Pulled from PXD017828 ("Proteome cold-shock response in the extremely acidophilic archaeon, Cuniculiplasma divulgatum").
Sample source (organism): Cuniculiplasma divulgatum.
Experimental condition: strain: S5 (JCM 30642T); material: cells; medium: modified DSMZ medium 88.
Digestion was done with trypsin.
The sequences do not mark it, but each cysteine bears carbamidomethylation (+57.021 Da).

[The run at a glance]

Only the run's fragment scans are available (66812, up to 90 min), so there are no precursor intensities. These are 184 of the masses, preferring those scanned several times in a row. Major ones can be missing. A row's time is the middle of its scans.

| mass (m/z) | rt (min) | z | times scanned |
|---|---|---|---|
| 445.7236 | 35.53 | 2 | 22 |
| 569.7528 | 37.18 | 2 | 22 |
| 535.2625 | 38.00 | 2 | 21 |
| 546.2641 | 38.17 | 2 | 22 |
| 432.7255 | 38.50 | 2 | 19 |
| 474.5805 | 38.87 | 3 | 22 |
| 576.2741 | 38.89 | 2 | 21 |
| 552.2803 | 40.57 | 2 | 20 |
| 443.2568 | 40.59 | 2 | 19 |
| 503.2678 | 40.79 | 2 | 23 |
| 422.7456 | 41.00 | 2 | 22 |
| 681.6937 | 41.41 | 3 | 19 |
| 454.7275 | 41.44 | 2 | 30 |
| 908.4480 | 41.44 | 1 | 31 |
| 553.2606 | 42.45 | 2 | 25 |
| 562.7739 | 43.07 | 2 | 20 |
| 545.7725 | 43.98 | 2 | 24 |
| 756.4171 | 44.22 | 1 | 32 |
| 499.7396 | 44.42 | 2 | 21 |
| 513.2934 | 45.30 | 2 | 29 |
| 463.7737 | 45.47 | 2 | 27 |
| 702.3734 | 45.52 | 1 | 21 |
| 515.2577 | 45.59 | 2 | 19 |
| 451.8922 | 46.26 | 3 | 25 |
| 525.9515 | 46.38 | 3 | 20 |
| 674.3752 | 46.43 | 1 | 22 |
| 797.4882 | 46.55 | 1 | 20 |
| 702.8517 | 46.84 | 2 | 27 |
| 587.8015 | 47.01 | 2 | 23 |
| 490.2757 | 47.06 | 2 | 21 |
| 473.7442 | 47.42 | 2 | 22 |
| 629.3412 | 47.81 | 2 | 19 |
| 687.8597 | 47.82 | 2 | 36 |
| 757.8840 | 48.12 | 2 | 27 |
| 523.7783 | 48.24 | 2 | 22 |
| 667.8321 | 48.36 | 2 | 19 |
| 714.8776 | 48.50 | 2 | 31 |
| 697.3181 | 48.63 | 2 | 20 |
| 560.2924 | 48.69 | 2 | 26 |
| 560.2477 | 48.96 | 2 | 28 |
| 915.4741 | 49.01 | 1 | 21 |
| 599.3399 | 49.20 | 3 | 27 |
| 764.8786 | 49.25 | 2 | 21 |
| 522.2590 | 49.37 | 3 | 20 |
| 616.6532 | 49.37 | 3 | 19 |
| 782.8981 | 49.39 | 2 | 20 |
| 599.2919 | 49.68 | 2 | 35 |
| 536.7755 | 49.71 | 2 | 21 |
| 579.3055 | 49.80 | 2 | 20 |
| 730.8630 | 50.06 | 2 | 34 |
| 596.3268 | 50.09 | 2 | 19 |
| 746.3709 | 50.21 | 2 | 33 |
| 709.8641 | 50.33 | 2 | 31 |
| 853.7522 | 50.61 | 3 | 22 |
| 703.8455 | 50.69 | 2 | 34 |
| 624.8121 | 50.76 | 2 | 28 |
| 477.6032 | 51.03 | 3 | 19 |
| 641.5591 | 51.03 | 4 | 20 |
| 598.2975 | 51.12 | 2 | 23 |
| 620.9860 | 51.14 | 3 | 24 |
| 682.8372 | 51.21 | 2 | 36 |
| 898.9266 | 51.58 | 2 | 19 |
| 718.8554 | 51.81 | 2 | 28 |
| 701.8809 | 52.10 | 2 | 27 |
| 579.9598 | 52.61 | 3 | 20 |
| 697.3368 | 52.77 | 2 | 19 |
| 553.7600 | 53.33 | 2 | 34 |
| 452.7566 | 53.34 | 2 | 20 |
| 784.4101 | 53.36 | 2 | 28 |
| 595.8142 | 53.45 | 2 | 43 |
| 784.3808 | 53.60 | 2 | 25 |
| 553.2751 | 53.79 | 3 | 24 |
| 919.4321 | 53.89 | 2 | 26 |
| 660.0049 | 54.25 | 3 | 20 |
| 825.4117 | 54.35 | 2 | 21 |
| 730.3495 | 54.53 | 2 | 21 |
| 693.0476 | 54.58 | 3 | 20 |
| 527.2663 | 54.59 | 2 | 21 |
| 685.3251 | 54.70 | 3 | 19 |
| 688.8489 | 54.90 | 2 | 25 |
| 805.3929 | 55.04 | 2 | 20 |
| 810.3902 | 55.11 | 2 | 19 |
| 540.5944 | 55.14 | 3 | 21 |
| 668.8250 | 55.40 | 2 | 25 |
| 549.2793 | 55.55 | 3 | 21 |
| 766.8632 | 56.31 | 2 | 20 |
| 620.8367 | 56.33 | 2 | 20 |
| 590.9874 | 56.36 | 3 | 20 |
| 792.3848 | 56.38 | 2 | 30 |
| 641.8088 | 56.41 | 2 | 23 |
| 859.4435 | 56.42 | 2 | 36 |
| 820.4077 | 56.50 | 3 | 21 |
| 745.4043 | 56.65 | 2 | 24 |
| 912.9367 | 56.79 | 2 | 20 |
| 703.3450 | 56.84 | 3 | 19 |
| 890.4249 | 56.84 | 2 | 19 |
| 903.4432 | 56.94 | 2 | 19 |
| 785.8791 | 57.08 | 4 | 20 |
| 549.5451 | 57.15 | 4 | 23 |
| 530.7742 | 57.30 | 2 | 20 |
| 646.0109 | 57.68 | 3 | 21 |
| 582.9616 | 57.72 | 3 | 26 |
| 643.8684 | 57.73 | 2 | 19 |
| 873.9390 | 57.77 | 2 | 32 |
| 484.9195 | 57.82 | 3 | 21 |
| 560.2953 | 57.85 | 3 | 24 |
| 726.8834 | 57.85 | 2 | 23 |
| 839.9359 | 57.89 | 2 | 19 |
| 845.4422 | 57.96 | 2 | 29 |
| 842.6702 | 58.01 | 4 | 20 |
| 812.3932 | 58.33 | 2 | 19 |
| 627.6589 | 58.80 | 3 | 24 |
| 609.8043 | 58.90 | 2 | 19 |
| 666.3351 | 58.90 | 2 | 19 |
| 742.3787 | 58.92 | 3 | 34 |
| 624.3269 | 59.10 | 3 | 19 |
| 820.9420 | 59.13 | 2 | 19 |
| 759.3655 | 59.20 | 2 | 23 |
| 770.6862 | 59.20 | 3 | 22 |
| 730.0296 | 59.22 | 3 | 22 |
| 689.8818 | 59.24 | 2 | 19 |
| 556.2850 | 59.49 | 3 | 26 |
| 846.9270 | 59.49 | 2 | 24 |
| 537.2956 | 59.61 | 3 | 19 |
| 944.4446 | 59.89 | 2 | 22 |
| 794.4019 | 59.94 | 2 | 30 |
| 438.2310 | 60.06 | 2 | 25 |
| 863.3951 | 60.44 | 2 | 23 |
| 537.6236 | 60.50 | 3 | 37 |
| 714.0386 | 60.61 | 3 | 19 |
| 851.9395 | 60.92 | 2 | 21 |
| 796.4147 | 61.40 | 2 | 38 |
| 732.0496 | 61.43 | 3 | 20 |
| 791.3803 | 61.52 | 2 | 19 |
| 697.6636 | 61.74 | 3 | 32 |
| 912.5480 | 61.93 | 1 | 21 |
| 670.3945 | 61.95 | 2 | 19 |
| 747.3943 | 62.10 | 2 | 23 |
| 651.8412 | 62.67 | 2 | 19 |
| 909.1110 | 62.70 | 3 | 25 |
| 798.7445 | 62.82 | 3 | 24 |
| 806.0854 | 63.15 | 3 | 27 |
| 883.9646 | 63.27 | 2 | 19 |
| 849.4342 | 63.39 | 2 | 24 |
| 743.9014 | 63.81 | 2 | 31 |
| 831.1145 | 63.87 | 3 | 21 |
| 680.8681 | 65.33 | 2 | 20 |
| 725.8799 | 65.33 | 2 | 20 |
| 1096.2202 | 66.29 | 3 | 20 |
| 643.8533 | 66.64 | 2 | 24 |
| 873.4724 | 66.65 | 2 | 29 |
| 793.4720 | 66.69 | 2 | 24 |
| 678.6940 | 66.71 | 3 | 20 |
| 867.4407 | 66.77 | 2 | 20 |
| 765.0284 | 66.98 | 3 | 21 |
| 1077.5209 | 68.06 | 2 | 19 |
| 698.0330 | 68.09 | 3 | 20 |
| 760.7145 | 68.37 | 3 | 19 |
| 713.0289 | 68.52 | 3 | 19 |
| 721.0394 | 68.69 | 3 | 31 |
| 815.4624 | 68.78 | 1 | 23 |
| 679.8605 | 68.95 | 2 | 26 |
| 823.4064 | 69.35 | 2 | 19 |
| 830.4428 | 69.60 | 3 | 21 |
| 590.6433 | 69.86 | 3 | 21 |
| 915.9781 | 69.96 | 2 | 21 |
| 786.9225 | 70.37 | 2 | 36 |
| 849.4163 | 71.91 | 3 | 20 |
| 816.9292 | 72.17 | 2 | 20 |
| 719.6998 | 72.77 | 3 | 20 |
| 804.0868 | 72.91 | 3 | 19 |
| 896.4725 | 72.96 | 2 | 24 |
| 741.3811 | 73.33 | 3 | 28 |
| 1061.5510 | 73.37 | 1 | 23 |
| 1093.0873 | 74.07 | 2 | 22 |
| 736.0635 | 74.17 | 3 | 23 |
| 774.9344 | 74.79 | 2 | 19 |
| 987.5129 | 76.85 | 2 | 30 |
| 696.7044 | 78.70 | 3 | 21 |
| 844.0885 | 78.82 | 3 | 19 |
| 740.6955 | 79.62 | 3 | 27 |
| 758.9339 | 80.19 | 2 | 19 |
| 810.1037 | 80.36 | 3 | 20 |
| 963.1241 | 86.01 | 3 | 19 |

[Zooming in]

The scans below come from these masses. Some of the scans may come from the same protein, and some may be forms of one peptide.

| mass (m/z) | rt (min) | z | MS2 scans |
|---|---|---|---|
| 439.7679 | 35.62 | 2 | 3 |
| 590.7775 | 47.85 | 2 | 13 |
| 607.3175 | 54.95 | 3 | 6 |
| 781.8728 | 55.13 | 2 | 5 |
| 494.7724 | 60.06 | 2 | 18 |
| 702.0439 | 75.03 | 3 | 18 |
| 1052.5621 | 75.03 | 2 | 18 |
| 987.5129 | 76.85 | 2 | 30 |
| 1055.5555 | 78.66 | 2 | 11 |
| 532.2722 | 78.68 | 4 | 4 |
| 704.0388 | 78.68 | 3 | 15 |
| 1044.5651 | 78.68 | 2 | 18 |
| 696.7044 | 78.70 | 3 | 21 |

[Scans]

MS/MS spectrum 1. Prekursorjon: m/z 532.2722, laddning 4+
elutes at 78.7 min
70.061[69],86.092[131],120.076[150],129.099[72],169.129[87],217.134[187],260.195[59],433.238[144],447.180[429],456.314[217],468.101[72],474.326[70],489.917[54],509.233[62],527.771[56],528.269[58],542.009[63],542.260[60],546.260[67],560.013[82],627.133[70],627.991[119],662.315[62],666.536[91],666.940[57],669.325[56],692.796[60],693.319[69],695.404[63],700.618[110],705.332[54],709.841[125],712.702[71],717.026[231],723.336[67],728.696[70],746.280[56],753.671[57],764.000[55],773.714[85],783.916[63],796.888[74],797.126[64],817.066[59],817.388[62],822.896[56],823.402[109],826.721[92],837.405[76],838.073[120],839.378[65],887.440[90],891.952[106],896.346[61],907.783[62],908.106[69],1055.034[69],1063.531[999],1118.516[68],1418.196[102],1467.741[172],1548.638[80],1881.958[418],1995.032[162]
Interpretation: MLVDSIGDIIISNDGATILK + a calcium ion in place of two protons (+37.947 Da) (site open)
ID confidence: less likely, 35%
Source protein: Thermosome subunit alpha (CPM_1359, A0A1N5VEY8), if the peptide is right
Ions assigned: 217.134 a2, 260.195 y2, 456.314 y4-18, 474.326 y4, 527.771 p-18^4, 546.260 b5, 891.952 y17^2, 1467.741 y14, 1881.958 y18, 1995.032 y19

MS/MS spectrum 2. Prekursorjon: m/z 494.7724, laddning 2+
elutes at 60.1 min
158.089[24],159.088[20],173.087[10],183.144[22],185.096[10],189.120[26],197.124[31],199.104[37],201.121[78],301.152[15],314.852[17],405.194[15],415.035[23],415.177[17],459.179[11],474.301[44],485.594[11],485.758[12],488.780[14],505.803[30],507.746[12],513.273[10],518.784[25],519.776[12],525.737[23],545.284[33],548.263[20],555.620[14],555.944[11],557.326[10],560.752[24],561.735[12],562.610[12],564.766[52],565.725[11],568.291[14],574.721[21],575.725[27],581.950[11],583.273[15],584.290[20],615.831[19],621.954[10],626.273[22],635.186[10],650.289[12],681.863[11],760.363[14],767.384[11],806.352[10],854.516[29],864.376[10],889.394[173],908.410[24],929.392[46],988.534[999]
Interpretation: not identified

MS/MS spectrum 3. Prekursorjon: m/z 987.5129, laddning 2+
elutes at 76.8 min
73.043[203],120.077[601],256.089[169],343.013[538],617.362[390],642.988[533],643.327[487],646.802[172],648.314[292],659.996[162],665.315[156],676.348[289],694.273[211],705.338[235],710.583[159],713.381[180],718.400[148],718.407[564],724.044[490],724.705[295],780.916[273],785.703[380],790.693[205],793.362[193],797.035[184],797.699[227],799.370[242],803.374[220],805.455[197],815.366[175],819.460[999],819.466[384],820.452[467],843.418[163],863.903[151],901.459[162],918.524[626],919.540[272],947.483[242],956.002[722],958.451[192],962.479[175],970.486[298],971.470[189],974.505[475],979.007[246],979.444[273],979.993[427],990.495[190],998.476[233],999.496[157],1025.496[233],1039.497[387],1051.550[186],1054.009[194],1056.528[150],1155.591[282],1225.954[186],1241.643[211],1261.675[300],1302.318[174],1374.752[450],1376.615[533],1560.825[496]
Interpretation: GSEVNIIEDVVTTGNSVLK
ID confidence: highly likely, 90%
Source protein: Orotate phosphoribosyltransferase (pyrE, A0A1N5WUH5)
Ions assigned: 256.089 b3-18, 617.362 y6, 713.381 b7, 718.407 y7, 819.460 y8, 918.524 y9, 979.007 p-17^2, 1039.497 b10-17, 1056.528 b10, 1155.591 b11, 1261.675 y12, 1374.752 y13

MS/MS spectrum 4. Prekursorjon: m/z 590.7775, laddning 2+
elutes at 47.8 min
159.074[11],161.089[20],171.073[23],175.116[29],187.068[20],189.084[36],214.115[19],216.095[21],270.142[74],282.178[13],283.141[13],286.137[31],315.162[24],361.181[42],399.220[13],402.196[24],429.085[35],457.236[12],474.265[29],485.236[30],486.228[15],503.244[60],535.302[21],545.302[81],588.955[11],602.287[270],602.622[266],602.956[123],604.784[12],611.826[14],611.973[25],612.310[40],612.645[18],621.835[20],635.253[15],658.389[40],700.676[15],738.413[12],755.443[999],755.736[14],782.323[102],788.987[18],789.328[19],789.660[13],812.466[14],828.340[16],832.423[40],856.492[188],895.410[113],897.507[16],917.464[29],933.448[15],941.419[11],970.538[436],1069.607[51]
Interpretation: DAVIFEDDEK
ID confidence: highly likely, 90%
Source protein: Type III restriction-modification system subunit M (CSP5_1792, A0A1N5WEL5)
Ions assigned: 159.074 a2, 187.068 b2, 286.137 b3, 399.220 b4, 635.253 y5, 782.323 y6, 895.410 y7

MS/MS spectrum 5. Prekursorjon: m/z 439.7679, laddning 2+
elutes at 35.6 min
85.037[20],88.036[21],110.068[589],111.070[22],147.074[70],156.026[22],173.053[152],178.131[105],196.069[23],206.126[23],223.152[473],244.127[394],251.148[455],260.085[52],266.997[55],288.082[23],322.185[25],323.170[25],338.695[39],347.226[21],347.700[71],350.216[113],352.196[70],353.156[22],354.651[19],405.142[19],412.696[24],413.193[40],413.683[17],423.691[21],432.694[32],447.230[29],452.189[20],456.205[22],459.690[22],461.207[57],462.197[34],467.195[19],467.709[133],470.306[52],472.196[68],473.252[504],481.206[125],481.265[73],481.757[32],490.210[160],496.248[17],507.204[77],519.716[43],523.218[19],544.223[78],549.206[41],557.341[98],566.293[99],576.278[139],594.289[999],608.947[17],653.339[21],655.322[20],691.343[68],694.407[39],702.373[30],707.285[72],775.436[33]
Interpretation: AIHSPVVR
ID confidence: more likely than not, 80%
Source protein: Type III restriction-modification system subunit M (CSP5_1792, A0A1N5WEL5), if the peptide is right
Ions assigned: 322.185 b3, 338.695 y6-18^2, 347.700 y6^2, 470.306 y4, 557.341 y5, 694.407 y6

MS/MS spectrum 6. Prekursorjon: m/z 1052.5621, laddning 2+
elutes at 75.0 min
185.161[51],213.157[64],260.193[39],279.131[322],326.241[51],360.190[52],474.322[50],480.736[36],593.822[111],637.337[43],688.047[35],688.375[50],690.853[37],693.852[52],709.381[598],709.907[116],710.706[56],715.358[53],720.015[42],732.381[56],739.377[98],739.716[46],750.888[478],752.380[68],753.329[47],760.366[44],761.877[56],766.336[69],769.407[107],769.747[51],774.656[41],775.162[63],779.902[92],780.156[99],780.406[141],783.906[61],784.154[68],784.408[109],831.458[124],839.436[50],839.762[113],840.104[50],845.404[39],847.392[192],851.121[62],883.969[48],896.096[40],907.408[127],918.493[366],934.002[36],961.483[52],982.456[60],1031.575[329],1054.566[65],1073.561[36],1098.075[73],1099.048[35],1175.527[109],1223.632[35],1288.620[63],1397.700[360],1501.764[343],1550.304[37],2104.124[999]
Interpretation: M(ox)LVDSIGDIIISNDGATILK
ID confidence: highly likely, 90%
Source protein: Thermosome subunit alpha (CPM_1359, A0A1N5VEY8)
Ions assigned: 260.193 y2, 360.190 b3, 474.322 y4, 831.458 y8, 847.392 b8, 918.493 y9, 1031.575 y10, 1073.561 b10, 2104.124 p

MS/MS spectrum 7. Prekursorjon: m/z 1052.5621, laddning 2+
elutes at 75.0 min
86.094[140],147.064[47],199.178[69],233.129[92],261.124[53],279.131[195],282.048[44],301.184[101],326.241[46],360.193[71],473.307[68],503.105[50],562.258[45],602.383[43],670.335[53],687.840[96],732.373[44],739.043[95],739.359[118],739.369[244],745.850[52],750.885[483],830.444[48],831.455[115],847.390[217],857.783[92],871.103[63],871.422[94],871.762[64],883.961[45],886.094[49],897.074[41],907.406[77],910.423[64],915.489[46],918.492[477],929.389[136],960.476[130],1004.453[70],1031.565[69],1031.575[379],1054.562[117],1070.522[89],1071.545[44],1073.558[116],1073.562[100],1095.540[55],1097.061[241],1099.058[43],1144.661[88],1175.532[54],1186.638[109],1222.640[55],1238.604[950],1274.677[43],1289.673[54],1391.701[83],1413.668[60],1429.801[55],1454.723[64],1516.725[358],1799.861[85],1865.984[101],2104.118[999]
Same precursor as scan 6 and at about the same time. The peaks in common include that scan's b3, b8, b10, y8, y9 and y10.
Interpretation: M(ox)LVDSIGDIIISNDGATILK
ID confidence: almost certain, 99%
Source protein: Thermosome subunit alpha (CPM_1359, A0A1N5VEY8)
Ions assigned: 86.094 L/I immonium, 233.129 a2, 261.124 b2, 360.193 b3, 562.258 b5, 602.383 y6, 732.373 b7, 831.455 y8, 847.390 b8, 918.492 y9, 960.476 b9, 1031.575 y10, 1073.558 b10, 1144.661 y11, 1186.638 b11, 1429.801 y14, 2104.118 p

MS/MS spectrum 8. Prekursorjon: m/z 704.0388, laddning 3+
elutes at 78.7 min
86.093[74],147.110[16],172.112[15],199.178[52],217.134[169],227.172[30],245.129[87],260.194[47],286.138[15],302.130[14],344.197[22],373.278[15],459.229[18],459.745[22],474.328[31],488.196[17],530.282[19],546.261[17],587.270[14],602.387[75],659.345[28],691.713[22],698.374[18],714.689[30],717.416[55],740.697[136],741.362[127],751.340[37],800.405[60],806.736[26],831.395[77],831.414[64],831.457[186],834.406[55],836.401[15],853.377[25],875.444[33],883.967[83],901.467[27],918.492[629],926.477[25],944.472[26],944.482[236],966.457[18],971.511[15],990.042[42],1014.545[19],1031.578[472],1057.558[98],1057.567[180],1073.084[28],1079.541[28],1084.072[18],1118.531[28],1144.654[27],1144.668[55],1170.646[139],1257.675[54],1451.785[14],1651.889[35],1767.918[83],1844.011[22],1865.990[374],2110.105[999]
Against scan 6, the neutral mass is about 5.98 Da heavier. The peaks in common include that scan's y2, y4, y8, y9 and y10. Shifted by that mass: scan 6's b8 to 853.377, b10 to 1079.541.
Interpretation: MLVDSIGDIIISNDGATILK, carrying a sodium ion in place of a proton (+21.982 Da) at an undetermined site
ID confidence: highly likely, 90%
Source protein: Thermosome subunit alpha (CPM_1359, A0A1N5VEY8)
Ions assigned: 217.134 a2, 245.129 b2, 260.194 y2, 344.197 b3, 373.278 y3, 459.229 b4, 459.745 y9^2, 474.328 y4, 546.261 b5, 602.387 y6, 659.345 b6, 698.374 p-17^3, 717.416 y7, 831.457 y8, 853.377 b8, 875.444 y17-17^2, 883.967 y17^2, 901.467 y9-17, 918.492 y9, 966.457 b9, 990.042 y19^2, 1014.545 y10-17, 1031.578 y10, 1079.541 b10, 1144.654 y11, 1451.785 y14, 1651.889 y16, 1865.990 y18, 2110.105 p

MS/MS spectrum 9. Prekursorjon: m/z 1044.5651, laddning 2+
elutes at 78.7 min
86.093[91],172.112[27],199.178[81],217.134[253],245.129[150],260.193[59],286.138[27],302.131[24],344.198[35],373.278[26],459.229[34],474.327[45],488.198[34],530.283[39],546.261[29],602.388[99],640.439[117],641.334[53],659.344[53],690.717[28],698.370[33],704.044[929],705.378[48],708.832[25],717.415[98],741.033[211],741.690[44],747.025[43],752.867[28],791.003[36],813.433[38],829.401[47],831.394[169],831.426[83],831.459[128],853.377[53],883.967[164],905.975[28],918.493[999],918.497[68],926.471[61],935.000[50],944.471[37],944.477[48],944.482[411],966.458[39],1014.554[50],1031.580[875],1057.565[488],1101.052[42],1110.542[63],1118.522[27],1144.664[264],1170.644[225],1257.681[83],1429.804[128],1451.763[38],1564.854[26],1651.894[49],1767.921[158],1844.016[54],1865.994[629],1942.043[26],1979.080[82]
Compared with scan 6, this peptide measures about 15.99 Da lighter. Recurring here: scan 6's y2, y4, y8, y9 and y10. Moved by the same mass: scan 6's b3 to 344.198, b8 to 831.394, b10 to 1057.565.
Interpretation: MLVDSIGDIIISNDGATILK
ID confidence: almost certain, 99%
Source protein: Thermosome subunit alpha (CPM_1359, A0A1N5VEY8)
Ions assigned: 217.134 a2, 245.129 b2, 260.193 y2, 286.138 internal IGD, 344.198 b3, 373.278 y3, 459.229 b4, 474.327 y4, 546.261 b5, 602.388 y6, 641.334 b6-18, 659.344 b6, 717.415 y7, 831.394 b8, 831.459 y8, 918.493 y9, 926.471 b9-18, 944.477 b9, 1014.554 y10-17, 1031.580 y10, 1057.565 b10, 1144.664 y11, 1170.644 b11, 1257.681 b12, 1429.804 y14, 1844.016 y18, 1942.043 b19

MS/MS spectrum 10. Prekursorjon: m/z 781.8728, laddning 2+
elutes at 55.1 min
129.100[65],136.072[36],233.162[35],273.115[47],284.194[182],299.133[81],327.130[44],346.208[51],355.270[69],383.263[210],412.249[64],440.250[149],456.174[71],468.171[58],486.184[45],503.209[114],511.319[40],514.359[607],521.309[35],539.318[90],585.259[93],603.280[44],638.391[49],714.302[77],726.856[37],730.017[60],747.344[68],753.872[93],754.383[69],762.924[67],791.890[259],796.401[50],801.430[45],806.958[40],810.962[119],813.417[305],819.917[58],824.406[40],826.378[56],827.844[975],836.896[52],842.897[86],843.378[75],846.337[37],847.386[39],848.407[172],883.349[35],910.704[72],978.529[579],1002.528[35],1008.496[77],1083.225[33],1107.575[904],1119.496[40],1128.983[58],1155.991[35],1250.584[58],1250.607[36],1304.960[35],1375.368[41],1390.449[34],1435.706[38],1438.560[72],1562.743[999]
Interpretation: YYEVEQYEQALK
ID confidence: highly likely, 90%
Source protein: Type III restriction-modification system subunit M (CSP5_1792, A0A1N5WEL5)
Ions assigned: 327.130 b2, 456.174 b3, 1008.496 y8, 1107.575 y9, 1562.743 p

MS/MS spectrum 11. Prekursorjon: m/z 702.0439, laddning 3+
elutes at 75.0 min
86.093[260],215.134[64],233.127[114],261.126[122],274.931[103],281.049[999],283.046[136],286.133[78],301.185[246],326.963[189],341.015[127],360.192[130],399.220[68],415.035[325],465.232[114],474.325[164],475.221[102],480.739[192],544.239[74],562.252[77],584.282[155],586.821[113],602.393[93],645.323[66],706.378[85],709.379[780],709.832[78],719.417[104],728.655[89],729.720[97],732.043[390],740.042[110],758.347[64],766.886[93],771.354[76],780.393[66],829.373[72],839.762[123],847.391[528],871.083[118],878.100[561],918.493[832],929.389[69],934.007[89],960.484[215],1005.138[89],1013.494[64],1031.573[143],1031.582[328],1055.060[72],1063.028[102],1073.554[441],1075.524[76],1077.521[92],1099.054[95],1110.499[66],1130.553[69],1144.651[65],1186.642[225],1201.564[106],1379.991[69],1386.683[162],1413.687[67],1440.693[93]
Same neutral mass as scan 6, in a different charge state and at about the same time. Shared peaks include that scan's b3, b8, b10, y4, y9 and y10.
Interpretation: M(ox)LVDSIGDIIISNDGATILK
ID confidence: almost certain, 99%
Source protein: Thermosome subunit alpha (CPM_1359, A0A1N5VEY8)
Ions assigned: 261.126 b2, 360.192 b3, 474.325 y4, 475.221 b4, 544.239 b5-18, 562.252 b5, 602.393 y6, 829.373 b8-18, 847.391 b8, 918.493 y9, 960.484 b9, 1031.573 y10, 1073.554 b10, 1144.651 y11, 1186.642 b11

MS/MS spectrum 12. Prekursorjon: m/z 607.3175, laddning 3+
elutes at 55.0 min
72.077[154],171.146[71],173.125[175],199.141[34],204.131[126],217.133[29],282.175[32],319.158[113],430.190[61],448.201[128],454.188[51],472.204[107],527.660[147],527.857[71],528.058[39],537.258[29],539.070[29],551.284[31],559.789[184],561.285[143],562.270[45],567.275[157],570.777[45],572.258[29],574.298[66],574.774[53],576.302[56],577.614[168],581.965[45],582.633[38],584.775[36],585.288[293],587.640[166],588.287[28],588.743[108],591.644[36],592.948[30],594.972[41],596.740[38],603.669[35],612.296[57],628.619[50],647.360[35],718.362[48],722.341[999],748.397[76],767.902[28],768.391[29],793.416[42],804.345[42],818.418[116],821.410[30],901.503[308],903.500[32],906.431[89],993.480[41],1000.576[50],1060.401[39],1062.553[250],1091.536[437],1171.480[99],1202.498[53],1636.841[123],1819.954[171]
Interpretation: AITVVDREEGGYELLR
ID confidence: about even, 55%
Source protein: Orotate phosphoribosyltransferase (pyrE, A0A1N5WUH5), if the peptide is right
Ions assigned: 718.362 y12^2, 767.902 y13^2, 818.418 y14^2, 1819.954 p

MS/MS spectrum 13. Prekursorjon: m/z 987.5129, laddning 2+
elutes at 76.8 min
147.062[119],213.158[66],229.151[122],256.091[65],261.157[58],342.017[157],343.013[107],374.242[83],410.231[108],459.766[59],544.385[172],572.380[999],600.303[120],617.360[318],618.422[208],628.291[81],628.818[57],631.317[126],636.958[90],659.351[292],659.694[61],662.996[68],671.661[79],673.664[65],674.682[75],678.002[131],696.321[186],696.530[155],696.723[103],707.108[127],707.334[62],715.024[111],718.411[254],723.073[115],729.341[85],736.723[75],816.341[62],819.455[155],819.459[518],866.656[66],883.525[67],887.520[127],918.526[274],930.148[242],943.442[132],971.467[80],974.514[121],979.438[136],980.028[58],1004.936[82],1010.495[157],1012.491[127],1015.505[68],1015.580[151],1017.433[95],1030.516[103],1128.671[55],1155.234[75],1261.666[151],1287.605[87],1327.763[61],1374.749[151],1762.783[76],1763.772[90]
Same precursor as scan 3 and at about the same time. Shared peaks include that scan's y6, y7, y8, y9, y12 and y13.
Interpretation: GSEVNIIEDVVTTGNSVLK
ID confidence: highly likely, 90%
Source protein: Orotate phosphoribosyltransferase (pyrE, A0A1N5WUH5)
Ions assigned: 256.091 b3-18, 459.766 y9^2, 600.303 b6, 617.360 y6, 718.411 y7, 819.455 y8, 918.526 y9, 1261.666 y12, 1374.749 y13

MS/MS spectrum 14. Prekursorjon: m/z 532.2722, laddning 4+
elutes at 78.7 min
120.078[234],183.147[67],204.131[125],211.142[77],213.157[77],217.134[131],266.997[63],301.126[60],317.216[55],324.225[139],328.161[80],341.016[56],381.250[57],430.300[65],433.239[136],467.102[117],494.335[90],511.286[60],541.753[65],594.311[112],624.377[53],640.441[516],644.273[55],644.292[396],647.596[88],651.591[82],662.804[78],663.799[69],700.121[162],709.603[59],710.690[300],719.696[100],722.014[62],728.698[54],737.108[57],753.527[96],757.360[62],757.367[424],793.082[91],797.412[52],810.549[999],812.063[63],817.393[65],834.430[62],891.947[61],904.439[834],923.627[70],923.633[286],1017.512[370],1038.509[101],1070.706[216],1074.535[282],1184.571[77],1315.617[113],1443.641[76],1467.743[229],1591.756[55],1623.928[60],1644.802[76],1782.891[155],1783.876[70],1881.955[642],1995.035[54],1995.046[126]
Interpretation: no confident match

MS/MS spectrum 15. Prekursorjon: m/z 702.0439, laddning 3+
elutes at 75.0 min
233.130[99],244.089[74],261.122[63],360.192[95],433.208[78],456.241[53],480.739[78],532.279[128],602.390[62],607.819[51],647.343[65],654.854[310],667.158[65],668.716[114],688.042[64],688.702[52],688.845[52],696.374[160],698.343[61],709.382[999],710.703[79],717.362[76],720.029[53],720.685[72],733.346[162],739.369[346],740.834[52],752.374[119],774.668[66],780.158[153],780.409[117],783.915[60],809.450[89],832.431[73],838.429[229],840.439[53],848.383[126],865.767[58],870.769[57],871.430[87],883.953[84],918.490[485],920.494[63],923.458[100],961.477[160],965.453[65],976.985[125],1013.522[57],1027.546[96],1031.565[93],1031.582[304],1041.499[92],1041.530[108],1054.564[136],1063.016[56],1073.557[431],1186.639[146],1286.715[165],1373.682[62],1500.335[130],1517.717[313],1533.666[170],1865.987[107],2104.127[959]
Same precursor as scan 11 and at about the same time. Shared peaks include scan 11's b2, b3, b10, b11, y6, y9 and y10.
Interpretation: M(ox)LVDSIGDIIISNDGATILK
ID confidence: highly likely, 90%
Source protein: Thermosome subunit alpha (CPM_1359, A0A1N5VEY8)
Ions assigned: 233.130 a2, 261.122 b2, 360.192 b3, 602.390 y6, 696.374 p-17^3, 918.490 y9, 1031.565 y10, 1073.557 b10, 1186.639 b11, 2104.127 p

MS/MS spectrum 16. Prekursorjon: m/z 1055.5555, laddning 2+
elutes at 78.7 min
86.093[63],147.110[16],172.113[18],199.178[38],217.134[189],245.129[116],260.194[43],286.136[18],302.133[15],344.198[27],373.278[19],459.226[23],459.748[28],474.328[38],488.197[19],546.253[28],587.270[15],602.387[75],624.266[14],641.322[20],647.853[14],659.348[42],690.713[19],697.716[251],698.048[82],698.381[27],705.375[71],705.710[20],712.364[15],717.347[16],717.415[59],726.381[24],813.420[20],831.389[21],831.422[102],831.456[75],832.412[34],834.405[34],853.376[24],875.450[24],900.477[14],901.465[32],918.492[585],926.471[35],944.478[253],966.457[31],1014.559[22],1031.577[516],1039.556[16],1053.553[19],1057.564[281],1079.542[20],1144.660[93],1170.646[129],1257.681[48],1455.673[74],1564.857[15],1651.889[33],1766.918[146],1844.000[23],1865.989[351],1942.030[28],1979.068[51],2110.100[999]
Same neutral mass as scan 8, in a different charge state and at about the same time. Recurring here: that scan's y6, y7, y8, y9, y10, y11, y16 and y18.
Interpretation: MLVDSIGDIIISNDGATILK + a sodium ion in place of a proton (+21.982 Da) (site open)
ID confidence: highly likely, 90%
Source protein: Thermosome subunit alpha (CPM_1359, A0A1N5VEY8)
Ions assigned: 217.134 a2, 245.129 b2, 260.194 y2, 302.133 internal VDS, 344.198 b3, 373.278 y3, 459.226 b4, 474.328 y4, 546.253 b5, 602.387 y6, 659.348 b6, 717.415 y7, 726.381 y14^2, 831.456 y8, 853.376 b8, 875.450 y17-17^2, 900.477 y9-18, 901.465 y9-17, 918.492 y9, 966.457 b9, 1014.559 y10-17, 1031.577 y10, 1079.542 b10, 1144.660 y11, 1564.857 y15, 1651.889 y16, 1766.918 y17, 1865.989 y18, 1979.068 y19, 2110.100 p

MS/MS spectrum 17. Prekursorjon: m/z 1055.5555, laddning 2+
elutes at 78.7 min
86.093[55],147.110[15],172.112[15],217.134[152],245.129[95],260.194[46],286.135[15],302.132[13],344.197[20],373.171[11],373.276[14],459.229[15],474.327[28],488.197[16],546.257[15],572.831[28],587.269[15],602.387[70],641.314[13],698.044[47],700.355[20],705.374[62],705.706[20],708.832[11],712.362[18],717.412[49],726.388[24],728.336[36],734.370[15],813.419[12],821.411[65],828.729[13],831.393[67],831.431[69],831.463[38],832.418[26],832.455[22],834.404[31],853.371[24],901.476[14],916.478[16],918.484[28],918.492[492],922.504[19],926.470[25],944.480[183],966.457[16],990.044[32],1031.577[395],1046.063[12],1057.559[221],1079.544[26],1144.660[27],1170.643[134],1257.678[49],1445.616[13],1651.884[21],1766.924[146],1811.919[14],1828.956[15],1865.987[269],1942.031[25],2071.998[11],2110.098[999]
The same precursor as scan 16 and at about the same time. Recurring here: that scan's y8, y9, y10, y11, y14^2, y16, y17 and y18.
Interpretation: MLVDSIGDIIISNDGATILK + a sodium ion in place of a proton (+21.982 Da) (site open)
ID confidence: highly likely, 90%
Source protein: Thermosome subunit alpha (CPM_1359, A0A1N5VEY8)
Ions assigned: 217.134 a2, 245.129 b2, 260.194 y2, 302.132 internal VDS, 344.197 b3, 373.171 internal DSIG, 373.276 y3, 459.229 b4, 474.327 y4, 546.257 b5, 572.831 y11^2, 602.387 y6, 717.412 y7, 726.388 y14^2, 831.463 y8, 853.371 b8, 901.476 y9-17, 918.492 y9, 966.457 b9, 990.044 y19^2, 1031.577 y10, 1079.544 b10, 1144.660 y11, 1651.884 y16, 1766.924 y17, 1865.987 y18, 2110.098 p

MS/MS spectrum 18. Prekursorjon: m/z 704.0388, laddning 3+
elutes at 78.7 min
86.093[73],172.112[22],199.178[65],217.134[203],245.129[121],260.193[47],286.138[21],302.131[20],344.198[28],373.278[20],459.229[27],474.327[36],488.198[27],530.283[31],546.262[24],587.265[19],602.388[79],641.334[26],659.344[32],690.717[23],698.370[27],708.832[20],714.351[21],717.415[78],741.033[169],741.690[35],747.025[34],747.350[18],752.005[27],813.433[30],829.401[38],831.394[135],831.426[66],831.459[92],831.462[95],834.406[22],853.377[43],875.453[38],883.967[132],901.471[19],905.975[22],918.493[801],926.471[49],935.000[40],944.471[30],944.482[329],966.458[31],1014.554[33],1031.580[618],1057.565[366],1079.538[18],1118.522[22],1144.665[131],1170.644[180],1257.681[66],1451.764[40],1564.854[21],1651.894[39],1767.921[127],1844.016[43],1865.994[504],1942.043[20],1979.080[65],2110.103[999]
The same precursor as scan 8 and at about the same time. The peaks in common include scan 8's y8, y9, y10, y11, y14, y16, y17^2 and y18.
Interpretation: MLVDSIGDIIISNDGATILK with a sodium ion in place of a proton (+21.982 Da) (unlocalised)
ID confidence: highly likely, 90%
Source protein: Thermosome subunit alpha (CPM_1359, A0A1N5VEY8)
Ions assigned: 217.134 a2, 245.129 b2, 260.193 y2, 344.198 b3, 373.278 y3, 459.229 b4, 474.327 y4, 546.262 b5, 602.388 y6, 641.334 b6-18, 659.344 b6, 698.370 p-17^3, 717.415 y7, 813.433 y8-18, 831.459 y8, 853.377 b8, 875.453 y17-17^2, 883.967 y17^2, 901.471 y9-17, 918.493 y9, 966.458 b9, 1014.554 y10-17, 1031.580 y10, 1079.538 b10, 1144.665 y11, 1451.764 y14, 1564.854 y15, 1651.894 y16, 1865.994 y18, 1979.080 y19, 2110.103 p

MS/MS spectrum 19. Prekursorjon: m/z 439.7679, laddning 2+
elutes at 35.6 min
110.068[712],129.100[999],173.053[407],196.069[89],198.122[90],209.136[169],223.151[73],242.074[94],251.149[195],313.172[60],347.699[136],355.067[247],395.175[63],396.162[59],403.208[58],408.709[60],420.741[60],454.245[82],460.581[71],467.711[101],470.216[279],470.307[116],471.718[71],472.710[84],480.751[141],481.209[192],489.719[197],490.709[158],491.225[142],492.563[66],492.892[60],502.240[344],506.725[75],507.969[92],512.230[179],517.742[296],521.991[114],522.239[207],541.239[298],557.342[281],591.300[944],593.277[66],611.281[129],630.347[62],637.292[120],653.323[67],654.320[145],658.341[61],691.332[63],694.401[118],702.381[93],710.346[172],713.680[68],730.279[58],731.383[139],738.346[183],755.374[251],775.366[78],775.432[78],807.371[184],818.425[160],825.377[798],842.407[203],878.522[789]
Interpretation: AIHSPVVR
ID confidence: highly likely, 90%
Source protein: Type III restriction-modification system subunit M (CSP5_1792, A0A1N5WEL5)
Ions assigned: 347.699 y6^2, 470.307 y4, 557.342 y5, 694.401 y6, 878.522 p

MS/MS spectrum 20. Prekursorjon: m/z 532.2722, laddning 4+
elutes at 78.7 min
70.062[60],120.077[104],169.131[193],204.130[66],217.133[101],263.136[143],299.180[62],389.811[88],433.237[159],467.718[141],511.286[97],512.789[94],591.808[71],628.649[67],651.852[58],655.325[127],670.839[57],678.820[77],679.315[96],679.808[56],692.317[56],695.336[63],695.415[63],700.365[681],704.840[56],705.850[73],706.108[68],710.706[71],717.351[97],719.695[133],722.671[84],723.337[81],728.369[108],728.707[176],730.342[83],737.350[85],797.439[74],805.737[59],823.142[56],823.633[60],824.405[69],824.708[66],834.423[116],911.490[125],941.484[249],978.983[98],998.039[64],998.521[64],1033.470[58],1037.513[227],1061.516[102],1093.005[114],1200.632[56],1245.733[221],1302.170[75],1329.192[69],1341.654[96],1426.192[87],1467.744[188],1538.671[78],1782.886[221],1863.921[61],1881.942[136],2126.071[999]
Interpretation: unassigned

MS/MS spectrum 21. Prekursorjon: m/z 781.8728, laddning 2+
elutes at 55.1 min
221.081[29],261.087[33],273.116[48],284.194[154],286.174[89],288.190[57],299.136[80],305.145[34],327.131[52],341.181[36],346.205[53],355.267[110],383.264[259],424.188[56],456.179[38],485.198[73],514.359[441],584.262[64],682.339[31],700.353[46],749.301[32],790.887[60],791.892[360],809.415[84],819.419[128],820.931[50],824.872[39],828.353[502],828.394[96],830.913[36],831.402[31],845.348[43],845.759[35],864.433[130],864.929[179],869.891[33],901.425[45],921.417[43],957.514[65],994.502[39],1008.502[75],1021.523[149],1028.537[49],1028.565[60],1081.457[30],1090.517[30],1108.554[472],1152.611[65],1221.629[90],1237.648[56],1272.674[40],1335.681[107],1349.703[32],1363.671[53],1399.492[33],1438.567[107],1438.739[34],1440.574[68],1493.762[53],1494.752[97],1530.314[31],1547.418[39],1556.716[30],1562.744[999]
The same precursor as scan 10 and at about the same time. Shared peaks include that scan's b2, b3 and y8.
Interpretation: YYEVEQYEQALK
ID confidence: highly likely, 90%
Source protein: Type III restriction-modification system subunit M (CSP5_1792, A0A1N5WEL5)
Ions assigned: 299.136 a2, 327.131 b2, 456.179 b3, 700.353 y11^2, 1008.502 y8, 1562.744 p

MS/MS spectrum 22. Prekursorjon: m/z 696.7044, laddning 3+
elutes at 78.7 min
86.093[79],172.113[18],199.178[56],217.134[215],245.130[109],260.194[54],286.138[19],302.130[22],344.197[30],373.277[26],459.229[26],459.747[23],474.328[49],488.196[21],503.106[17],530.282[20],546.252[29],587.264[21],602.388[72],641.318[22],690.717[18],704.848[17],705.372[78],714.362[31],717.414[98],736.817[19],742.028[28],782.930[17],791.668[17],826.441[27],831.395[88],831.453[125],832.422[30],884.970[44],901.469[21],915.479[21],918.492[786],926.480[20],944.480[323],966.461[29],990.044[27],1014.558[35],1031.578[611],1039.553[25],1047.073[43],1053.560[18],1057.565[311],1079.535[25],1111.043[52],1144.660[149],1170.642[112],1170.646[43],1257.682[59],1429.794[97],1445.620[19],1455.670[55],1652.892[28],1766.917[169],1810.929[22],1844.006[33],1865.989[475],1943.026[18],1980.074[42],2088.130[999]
The same neutral mass as scan 9, in a different charge state and at about the same time. Recurring here: scan 9's y6, y7, y8, y9, y10, y11, y14 and y18.
Interpretation: MLVDSIGDIIISNDGATILK
ID confidence: highly likely, 90%
Source protein: Thermosome subunit alpha (CPM_1359, A0A1N5VEY8)
Ions assigned: 217.134 a2, 245.130 b2, 260.194 y2, 286.138 internal IGD, 344.197 b3, 373.277 y3, 459.229 b4, 459.747 y9^2, 474.328 y4, 546.252 b5, 602.388 y6, 690.717 p-18^3, 717.414 y7, 831.395 b8, 831.453 y8, 901.469 y9-17, 918.492 y9, 926.480 b9-18, 944.480 b9, 1014.558 y10-17, 1031.578 y10, 1039.553 b10-18, 1057.565 b10, 1144.660 y11, 1170.642 b11, 1257.682 b12, 1429.794 y14, 1810.929 b18-18, 1844.006 y18, 2088.130 p

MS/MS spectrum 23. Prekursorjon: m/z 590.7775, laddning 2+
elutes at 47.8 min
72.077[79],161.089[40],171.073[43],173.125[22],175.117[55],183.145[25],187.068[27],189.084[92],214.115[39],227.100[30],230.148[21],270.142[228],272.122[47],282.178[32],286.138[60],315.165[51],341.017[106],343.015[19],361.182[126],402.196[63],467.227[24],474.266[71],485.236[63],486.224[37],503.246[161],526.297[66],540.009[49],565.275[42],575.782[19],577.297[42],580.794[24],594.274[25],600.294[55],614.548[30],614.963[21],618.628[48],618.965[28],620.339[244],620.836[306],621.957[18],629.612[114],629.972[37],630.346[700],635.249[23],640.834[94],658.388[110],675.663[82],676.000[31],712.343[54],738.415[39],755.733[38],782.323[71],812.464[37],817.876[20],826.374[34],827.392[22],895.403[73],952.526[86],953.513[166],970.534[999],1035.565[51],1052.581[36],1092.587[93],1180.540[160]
The same precursor as scan 4 and at about the same time. The peaks in common include that scan's b2, b3, y5, y6 and y7.
Interpretation: DAVIFEDDEK
ID confidence: highly likely, 90%
Source protein: Type III restriction-modification system subunit M (CSP5_1792, A0A1N5WEL5)
Ions assigned: 187.068 b2, 286.138 b3, 635.249 y5, 782.323 y6, 895.403 y7, 1180.540 p

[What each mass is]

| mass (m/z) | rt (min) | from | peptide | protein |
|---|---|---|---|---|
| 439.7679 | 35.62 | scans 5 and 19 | AIHSPVVR | Type III restriction-modification system subunit M (A0A1N5WEL5) |
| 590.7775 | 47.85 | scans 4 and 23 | DAVIFEDDEK | Type III restriction-modification system subunit M (A0A1N5WEL5) |
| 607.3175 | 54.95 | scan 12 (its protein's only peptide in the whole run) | AITVVDREEGGYELLR (uncertain) | pyrE, if the peptide is right (rests on one peptide) |
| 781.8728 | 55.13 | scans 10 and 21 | YYEVEQYEQALK | Type III restriction-modification system subunit M (A0A1N5WEL5) |
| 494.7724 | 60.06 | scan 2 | no label | - |
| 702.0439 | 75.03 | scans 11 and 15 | M(ox)LVDSIGDIIISNDGATILK | Thermosome subunit alpha (A0A1N5VEY8) |
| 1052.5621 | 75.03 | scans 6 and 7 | M(ox)LVDSIGDIIISNDGATILK | Thermosome subunit alpha (A0A1N5VEY8) |
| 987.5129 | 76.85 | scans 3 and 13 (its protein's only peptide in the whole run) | GSEVNIIEDVVTTGNSVLK | pyrE (rests on one peptide) |
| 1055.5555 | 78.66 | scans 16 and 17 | MLVDSIGDIIISNDGATILK plus a sodium ion in place of a proton (+21.982 Da), site not determined | Thermosome subunit alpha (A0A1N5VEY8) |
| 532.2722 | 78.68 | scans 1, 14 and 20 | MLVDSIGDIIISNDGATILK plus a calcium ion in place of two protons (+37.947 Da), site not determined (only a guess) | Thermosome subunit alpha (A0A1N5VEY8), if the peptide is right |
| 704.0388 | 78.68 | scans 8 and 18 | MLVDSIGDIIISNDGATILK and a sodium ion in place of a proton (+21.982 Da), position not fixed by the fragments | Thermosome subunit alpha (A0A1N5VEY8) |
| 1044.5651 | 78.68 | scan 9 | MLVDSIGDIIISNDGATILK | Thermosome subunit alpha (A0A1N5VEY8) |
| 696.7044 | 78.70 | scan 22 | MLVDSIGDIIISNDGATILK | Thermosome subunit alpha (A0A1N5VEY8) |

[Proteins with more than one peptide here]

- Scans 4, 10, 19, 21 and 23: 3 peptides of Type III restriction-modification system subunit M (CSP5_1792, A0A1N5WEL5). These scans cover residues 710-717, 735-746 and 820-829 of its 846 residues. Scan 5 may belong here too.